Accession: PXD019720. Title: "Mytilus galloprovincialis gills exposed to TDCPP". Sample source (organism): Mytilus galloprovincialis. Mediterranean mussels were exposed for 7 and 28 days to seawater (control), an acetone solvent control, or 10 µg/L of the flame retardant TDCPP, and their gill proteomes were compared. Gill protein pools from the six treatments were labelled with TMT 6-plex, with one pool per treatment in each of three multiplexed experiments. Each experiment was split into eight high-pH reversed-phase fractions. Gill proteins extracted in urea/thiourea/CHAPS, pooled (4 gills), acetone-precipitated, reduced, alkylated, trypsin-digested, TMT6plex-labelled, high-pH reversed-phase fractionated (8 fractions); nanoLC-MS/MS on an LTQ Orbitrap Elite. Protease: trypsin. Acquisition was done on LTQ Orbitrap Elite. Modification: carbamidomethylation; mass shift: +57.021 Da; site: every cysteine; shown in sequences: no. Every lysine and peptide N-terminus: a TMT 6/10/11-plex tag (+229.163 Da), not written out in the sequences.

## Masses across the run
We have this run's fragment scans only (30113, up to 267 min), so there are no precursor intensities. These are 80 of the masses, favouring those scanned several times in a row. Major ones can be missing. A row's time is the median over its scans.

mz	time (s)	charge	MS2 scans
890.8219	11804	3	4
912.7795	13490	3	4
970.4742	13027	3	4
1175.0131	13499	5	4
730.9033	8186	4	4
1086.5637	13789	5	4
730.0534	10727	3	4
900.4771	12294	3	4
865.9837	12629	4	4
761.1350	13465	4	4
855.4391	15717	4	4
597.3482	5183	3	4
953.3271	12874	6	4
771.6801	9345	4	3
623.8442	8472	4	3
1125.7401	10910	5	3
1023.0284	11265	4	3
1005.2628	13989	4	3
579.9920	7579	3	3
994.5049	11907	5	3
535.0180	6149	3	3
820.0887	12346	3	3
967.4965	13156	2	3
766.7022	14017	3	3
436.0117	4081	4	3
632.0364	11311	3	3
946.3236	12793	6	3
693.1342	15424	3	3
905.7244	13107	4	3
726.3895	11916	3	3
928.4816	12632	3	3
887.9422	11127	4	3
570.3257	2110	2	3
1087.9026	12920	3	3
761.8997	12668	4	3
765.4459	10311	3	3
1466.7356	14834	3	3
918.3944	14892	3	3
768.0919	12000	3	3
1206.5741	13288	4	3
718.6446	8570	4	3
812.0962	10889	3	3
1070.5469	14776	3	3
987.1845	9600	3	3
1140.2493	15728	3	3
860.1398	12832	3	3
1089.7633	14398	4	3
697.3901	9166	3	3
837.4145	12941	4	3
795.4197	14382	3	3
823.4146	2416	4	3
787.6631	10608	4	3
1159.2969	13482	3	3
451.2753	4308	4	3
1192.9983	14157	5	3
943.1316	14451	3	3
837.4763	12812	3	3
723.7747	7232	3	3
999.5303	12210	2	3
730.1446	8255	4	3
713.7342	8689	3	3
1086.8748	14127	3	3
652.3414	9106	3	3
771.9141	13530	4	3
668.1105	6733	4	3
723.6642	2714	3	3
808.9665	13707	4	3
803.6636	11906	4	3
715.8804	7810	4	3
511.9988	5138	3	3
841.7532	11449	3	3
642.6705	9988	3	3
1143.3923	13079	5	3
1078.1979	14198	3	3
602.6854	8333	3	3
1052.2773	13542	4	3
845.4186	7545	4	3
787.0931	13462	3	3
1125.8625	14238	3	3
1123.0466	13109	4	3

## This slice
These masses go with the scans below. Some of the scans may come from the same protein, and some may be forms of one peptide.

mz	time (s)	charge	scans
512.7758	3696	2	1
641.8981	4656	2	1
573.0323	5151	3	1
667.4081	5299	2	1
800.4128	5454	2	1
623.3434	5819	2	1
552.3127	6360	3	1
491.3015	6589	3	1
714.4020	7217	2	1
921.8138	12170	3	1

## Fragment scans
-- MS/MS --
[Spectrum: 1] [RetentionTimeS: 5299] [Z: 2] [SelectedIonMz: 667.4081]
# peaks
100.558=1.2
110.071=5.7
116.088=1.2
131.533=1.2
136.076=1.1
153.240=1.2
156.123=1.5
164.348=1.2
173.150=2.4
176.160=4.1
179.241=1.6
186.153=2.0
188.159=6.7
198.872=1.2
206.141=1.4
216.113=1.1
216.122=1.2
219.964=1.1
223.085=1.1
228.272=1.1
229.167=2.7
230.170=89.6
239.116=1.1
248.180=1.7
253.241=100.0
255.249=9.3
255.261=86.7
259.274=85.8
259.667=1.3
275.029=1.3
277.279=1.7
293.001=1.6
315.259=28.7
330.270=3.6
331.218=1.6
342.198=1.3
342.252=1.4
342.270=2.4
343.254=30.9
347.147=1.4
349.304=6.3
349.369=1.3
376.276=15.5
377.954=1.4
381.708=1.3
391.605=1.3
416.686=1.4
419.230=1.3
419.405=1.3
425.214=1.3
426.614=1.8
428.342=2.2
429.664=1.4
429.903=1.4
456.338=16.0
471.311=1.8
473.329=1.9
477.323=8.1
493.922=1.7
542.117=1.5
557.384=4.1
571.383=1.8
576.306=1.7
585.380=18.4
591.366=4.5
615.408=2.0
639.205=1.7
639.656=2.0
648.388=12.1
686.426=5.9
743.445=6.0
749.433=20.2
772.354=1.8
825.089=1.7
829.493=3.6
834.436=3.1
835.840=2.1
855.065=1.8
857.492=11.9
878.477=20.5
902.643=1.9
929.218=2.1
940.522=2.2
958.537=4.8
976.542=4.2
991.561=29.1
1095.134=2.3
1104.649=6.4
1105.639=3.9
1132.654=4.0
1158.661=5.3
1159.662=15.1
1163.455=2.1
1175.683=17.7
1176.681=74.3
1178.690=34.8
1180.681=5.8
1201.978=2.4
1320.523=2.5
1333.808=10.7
Ions assigned:
ion	m/z
y1	376.276
y2	477.323
y3	591.366
y4	648.388
y5	749.433
y6	878.477
y7	991.561
b1	343.254
b2	456.338
b3	585.380
b4	686.426
b5	743.445
b6	857.492
b7	958.537
b7-H2O	940.522
a1	315.259
a2	428.342
a3	557.384
a6	829.493
p	1333.808
tag ion	230.170
Shortlist:
1) ILETGNTK [0.99]
Source protein: Glutathione S-transferase alpha (J7IAK1)

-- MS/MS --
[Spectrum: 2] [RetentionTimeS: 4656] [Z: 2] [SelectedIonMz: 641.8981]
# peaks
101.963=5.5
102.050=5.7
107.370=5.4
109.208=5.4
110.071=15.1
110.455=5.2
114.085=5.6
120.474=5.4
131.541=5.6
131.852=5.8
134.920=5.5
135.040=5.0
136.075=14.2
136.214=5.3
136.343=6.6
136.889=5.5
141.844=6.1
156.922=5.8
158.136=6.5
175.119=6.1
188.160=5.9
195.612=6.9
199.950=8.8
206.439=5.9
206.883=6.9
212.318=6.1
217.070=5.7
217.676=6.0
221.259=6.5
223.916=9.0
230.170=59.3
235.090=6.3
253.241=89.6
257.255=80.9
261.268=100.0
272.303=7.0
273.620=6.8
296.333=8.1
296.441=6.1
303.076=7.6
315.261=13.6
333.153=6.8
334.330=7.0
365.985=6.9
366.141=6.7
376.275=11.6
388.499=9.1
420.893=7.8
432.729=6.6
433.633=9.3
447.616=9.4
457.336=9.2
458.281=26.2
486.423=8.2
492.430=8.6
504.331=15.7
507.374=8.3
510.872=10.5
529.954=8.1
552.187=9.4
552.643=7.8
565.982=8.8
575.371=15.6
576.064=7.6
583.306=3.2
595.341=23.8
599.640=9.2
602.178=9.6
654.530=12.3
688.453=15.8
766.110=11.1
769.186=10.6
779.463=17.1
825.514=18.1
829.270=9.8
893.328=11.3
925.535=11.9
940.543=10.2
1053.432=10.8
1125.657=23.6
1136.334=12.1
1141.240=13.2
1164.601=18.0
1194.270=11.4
Ions assigned:
ion	m/z
y1	376.275
y2	504.331
y3	575.371
y4	688.453
y5	825.514
y6	940.543
b2	458.281
b3	595.341
b5	779.463
a1	315.261
imm H	110.071
tag ion	230.170
Shortlist:
1) LDHLAQK [0.99]
Source protein: Actinin alpha (MGAL_10B074205, A0A8B6H3U1)

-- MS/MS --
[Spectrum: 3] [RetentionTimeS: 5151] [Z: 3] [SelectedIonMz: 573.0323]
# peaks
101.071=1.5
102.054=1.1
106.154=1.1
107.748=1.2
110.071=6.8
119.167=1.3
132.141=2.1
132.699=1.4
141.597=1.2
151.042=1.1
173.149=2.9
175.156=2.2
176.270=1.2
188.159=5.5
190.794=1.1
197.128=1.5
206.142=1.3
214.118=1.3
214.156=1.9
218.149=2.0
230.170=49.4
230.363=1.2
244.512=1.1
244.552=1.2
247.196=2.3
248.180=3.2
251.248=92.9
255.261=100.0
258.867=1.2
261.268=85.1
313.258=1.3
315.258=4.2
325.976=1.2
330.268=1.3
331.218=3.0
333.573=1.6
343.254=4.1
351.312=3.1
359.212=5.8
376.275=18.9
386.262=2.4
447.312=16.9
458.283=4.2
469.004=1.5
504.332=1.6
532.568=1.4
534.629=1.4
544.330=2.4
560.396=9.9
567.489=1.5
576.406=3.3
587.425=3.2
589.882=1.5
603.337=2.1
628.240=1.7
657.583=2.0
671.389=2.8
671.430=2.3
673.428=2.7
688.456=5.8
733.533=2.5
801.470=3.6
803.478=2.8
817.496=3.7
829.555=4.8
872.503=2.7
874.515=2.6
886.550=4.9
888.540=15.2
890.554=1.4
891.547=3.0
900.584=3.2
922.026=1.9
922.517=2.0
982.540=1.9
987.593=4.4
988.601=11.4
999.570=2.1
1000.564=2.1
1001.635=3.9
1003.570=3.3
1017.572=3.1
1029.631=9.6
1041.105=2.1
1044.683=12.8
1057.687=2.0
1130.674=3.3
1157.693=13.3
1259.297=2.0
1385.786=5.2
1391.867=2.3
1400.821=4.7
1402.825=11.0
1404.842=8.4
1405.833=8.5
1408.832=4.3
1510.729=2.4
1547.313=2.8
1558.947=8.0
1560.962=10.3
Ions assigned:
ion	m/z
y1	376.275
y2	447.312
y3	560.396
y4	688.456
y5	817.496
y6	888.540
y7	1017.572
y8	1130.674
b1	587.425
b3	829.555
b4	900.584
b5	1029.631
b6	1157.693
y4-NH3	671.430
y7-H2O	999.570
a5	1001.635
imm Q	101.071
imm E	102.054
tag ion	230.170
Shortlist:
1) KLEAEQIAK [0.99]
Source protein: DPY30 domain-containing protein (MGAL_10B061985, A0A8B6HE47)

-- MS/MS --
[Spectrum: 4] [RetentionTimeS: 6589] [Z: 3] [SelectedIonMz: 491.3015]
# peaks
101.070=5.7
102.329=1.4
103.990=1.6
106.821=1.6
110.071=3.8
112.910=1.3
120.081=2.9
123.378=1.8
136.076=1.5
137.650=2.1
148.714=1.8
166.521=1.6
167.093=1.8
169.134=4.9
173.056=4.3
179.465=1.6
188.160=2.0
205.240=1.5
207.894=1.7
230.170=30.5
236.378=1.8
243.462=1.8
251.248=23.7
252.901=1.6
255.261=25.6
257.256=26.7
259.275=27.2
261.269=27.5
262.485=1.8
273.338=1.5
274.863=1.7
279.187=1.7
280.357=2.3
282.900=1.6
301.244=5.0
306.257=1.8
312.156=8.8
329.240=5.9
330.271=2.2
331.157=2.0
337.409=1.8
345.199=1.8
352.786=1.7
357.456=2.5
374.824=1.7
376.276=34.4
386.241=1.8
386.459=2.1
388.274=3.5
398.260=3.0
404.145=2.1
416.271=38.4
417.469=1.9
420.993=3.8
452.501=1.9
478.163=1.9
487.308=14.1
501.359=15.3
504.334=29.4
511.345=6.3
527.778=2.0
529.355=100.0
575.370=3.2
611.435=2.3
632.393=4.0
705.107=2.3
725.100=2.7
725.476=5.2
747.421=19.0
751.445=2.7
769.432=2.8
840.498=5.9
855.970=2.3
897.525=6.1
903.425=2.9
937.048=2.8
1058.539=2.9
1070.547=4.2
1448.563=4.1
Ions assigned:
ion	m/z
y1	376.276
y2	504.334
y3	575.370
y4	632.393
y5	747.421
b1	329.240
b2	416.271
b3	529.355
b5	725.476
b6	840.498
b7	897.525
y2-NH3	487.308
b2-H2O	398.260
b3-H2O	511.345
a1	301.244
a2	388.274
a3	501.359
int DG	173.056
int PVD	312.156
imm Q	101.070
tag ion	230.170
Shortlist:
1) VSLPVDGAQK [0.99]
Source protein: Uncharacterized protein (MGAL_10B009236, A0A8B6CCQ9)

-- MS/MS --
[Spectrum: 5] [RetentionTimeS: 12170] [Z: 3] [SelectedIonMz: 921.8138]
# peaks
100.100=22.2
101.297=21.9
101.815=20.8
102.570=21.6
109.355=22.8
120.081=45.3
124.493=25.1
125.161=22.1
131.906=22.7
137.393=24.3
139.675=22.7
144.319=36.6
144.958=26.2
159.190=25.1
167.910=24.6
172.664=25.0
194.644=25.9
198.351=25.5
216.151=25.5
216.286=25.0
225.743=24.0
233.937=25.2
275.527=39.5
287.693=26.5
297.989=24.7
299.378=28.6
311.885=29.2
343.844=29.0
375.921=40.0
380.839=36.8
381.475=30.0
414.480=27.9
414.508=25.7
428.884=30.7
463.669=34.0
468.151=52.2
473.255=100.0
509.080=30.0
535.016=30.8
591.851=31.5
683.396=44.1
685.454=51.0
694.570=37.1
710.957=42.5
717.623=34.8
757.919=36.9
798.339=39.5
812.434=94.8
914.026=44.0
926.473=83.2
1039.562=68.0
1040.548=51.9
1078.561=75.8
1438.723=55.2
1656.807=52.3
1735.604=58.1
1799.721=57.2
Ions assigned:
ion	m/z
y9	1078.561
b2	473.255
b4	683.396
b5	812.434
b6	926.473
b7	1039.562
imm F	120.081
Shortlist:
1) ENPLENLNTAFNVAEQHLDIPR [0.90]
Source protein: Actinin alpha (MGAL_10B074205, A0A8B6H3U1)

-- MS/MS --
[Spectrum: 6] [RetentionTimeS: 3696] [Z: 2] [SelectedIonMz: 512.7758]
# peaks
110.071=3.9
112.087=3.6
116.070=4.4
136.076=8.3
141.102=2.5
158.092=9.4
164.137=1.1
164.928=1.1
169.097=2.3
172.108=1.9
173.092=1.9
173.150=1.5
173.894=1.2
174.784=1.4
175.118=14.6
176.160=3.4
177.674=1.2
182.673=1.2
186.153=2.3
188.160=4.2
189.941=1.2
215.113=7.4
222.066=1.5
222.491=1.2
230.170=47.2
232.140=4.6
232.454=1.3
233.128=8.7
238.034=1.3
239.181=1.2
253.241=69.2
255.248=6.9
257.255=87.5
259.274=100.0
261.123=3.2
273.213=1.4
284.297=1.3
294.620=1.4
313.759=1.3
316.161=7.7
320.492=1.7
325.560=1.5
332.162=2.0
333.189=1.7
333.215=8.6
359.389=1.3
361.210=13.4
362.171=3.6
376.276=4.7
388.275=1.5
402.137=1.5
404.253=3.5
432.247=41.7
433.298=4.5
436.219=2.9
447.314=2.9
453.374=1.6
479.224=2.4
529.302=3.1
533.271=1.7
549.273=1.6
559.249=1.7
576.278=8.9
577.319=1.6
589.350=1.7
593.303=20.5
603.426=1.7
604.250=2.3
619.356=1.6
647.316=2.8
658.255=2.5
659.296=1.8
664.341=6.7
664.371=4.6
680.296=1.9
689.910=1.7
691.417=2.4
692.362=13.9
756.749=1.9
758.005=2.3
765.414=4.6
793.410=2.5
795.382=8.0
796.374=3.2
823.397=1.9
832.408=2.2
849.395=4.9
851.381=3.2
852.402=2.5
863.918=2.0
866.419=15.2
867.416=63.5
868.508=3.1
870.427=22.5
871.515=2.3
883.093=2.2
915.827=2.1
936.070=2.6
Ions assigned:
ion	m/z
y1	175.118
y2	232.140
y3	333.189
y5	593.303
y6	664.341
b1	361.210
b2	432.247
b3	529.302
b4	692.362
b5	793.410
y1-NH3	158.092
y2-NH3	215.113
y3-NH3	316.161
y4-NH3	479.224
y5-NH3	576.278
y6-NH3	647.316
a1	333.215
a2	404.253
a4	664.371
a5	765.414
int APY	332.162
int PYT	362.171
imm R-NH3	112.087
imm Y	136.076
tag ion	230.170
Shortlist:
1) MAPYTGR [0.99]
Source protein: Actinin alpha (MGAL_10B074205, A0A8B6H3U1)

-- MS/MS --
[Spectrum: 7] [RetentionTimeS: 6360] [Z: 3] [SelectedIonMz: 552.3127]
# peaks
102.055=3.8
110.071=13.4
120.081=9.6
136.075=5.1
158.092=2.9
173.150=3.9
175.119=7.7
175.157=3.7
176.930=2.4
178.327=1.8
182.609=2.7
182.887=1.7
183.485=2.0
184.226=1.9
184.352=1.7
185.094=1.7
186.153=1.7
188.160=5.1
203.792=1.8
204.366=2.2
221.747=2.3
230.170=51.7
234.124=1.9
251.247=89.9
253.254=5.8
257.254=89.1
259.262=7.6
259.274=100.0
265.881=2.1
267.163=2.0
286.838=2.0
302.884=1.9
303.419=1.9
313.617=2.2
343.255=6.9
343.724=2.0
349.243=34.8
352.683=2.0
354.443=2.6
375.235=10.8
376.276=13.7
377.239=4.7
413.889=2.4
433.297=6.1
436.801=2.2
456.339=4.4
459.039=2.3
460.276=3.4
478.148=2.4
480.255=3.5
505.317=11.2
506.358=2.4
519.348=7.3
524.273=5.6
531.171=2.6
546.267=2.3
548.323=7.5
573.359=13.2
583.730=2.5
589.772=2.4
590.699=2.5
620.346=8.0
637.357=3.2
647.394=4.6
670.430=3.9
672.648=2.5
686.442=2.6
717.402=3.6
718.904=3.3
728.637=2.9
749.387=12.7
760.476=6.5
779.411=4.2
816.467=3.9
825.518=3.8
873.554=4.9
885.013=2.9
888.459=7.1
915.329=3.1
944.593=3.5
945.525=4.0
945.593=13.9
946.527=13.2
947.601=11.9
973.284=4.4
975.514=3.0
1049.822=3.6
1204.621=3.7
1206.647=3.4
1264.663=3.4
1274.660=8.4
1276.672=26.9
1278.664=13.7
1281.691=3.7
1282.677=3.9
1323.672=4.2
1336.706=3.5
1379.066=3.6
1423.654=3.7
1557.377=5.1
Ions assigned:
ion	m/z
y1	376.276
y2	505.317
y3	620.346
y4	749.387
b1	377.239
b2	524.273
b3	637.357
y5-NH3	888.459
b2-CH4SO	460.276
b3-CH4SO	573.359
b4-CH4SO	686.442
a1	349.243
imm E	102.055
imm F	120.081
tag ion	230.170
Shortlist:
1) FM[+15.9949]ILREDEK [0.90]
Source protein: Uncharacterized protein (MGAL_10B009236, A0A8B6CCQ9)

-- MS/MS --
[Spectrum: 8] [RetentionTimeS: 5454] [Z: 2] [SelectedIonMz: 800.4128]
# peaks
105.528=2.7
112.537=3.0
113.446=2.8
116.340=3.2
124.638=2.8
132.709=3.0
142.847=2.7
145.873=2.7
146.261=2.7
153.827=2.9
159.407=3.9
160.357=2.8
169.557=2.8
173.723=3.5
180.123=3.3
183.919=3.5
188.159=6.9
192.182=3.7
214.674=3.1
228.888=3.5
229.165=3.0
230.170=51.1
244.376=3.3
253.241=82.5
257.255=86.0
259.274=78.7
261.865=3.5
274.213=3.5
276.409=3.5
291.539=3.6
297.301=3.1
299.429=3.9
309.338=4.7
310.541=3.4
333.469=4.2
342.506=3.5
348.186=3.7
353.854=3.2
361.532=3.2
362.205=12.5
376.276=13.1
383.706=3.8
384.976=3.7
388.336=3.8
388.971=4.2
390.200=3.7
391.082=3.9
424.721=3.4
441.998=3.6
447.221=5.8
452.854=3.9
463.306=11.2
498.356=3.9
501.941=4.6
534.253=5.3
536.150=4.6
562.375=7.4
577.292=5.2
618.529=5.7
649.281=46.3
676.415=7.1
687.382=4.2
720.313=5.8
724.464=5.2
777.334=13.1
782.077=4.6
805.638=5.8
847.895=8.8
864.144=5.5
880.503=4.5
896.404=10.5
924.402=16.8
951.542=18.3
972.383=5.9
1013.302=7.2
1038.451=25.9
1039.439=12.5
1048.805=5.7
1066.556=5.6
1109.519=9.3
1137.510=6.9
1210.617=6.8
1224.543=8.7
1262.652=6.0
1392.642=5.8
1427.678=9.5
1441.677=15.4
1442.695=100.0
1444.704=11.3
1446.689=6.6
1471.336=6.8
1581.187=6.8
Ions assigned:
ion	m/z
y1	376.276
y2	463.306
y3	562.375
y4	676.415
y6	880.503
y7	951.542
y8	1066.556
y10	1210.617
b1	390.200
b2	447.221
b3	534.253
b4	649.281
b5	720.313
b6	777.334
b7	924.402
b8	1038.451
b9	1137.510
b10	1224.543
a1	362.205
a7	896.404
a9	1109.519
tag ion	230.170
Shortlist:
1) CGSDAGFNVSK [0.99]
Source protein: Uncharacterized protein (MGAL_10B009236, A0A8B6CCQ9)

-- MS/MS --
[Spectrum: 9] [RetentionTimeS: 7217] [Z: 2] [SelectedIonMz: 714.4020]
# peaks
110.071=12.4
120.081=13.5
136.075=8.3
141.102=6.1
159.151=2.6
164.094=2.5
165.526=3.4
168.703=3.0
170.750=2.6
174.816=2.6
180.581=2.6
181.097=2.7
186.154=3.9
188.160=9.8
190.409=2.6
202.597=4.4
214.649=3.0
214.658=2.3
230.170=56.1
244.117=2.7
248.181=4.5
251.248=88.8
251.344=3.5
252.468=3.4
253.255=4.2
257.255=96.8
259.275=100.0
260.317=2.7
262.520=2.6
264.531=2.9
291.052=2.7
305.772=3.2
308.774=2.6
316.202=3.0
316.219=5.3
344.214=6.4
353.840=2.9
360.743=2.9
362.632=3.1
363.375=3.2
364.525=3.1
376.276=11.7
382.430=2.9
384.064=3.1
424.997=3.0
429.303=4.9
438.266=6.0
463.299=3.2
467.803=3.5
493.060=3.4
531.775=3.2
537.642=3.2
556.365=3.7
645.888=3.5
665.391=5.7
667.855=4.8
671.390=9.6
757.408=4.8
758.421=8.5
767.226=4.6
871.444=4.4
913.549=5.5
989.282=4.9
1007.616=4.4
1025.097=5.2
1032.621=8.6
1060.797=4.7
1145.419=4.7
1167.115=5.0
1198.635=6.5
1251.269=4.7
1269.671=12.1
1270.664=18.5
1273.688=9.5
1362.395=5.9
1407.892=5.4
Ions assigned:
ion	m/z
y1	376.276
y4	757.408
b1	344.214
b3	556.365
b4	671.390
b5	758.421
a1	316.219
a2	429.303
imm Y	136.075
tag ion	230.170
Shortlist:
1) NLVDSYMK [0.90]
Source protein: dynamin GTPase (MGAL_10B034037, A0A8B6FL00)

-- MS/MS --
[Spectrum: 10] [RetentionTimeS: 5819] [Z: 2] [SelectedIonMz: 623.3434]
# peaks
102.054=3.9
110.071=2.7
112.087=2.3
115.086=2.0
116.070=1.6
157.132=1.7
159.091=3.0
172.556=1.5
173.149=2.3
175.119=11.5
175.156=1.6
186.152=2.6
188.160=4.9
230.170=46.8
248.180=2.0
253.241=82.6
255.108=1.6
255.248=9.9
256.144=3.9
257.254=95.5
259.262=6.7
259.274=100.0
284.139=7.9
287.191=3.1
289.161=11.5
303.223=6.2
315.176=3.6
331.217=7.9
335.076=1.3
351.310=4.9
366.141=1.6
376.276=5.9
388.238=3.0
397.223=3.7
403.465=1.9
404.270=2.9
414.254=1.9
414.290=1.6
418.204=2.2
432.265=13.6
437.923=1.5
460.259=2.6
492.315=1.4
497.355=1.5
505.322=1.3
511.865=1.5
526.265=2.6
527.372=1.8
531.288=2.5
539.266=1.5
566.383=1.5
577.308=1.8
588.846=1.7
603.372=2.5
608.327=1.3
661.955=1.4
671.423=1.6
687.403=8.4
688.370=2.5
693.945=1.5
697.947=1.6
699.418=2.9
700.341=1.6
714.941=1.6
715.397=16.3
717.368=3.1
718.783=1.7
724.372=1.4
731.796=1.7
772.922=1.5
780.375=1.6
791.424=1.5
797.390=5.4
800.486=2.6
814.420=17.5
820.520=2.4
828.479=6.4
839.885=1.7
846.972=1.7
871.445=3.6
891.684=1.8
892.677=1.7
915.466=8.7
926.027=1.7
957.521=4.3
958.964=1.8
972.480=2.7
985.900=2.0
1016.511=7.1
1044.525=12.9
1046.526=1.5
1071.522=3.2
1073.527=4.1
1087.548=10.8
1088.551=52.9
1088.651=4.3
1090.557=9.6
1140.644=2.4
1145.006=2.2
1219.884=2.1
Ions assigned:
ion	m/z
y1	175.119
y2	289.161
y3	418.204
y4	531.288
y5	717.368
y6	814.420
y7	915.466
b1	331.217
b2	432.265
b4	715.397
b5	828.479
b6	957.521
y5-NH3	700.341
y6-NH3	797.390
b2-H2O	414.254
a1	303.223
a2	404.270
a4	687.403
a5	800.486
imm E	102.054
imm R-NH3	112.087
imm W	159.091
tag ion	230.170
Shortlist:
1) TTPWLENR [0.99]
Source protein: Actinin alpha (MGAL_10B074205, A0A8B6H3U1)

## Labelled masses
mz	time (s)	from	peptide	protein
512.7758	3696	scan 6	MAPYTGR	Actinin alpha (A0A8B6H3U1)
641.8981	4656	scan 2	LDHLAQK	Actinin alpha (A0A8B6H3U1)
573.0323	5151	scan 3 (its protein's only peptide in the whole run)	KLEAEQIAK	DPY30 domain-containing protein (A0A8B6HE47) (rests on one peptide)
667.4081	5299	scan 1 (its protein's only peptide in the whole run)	ILETGNTK	Glutathione S-transferase alpha (J7IAK1) (rests on one peptide)
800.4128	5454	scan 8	CGSDAGFNVSK	Uncharacterized protein (A0A8B6CCQ9)
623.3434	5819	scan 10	TTPWLENR	Actinin alpha (A0A8B6H3U1)
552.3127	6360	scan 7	FM[+15.9949]ILREDEK	Uncharacterized protein (A0A8B6CCQ9)
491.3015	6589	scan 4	VSLPVDGAQK	Uncharacterized protein (A0A8B6CCQ9)
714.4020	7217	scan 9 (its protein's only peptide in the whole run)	NLVDSYMK	dynamin GTPase (A0A8B6FL00) (rests on one peptide)
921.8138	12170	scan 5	ENPLENLNTAFNVAEQHLDIPR	Actinin alpha (A0A8B6H3U1)

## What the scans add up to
- Scans 2, 5, 6 and 10: 4 peptides of Actinin alpha (MGAL_10B074205, A0A8B6H3U1). These scans cover residues 9-30, 103-110, 202-208 and 673-679 of its 701 residues.
- Scans 4, 7 and 8: 3 peptides of Uncharacterized protein (MGAL_10B009236, A0A8B6CCQ9). These scans cover residues 46-55, 59-67 and 73-83 of its 119 residues.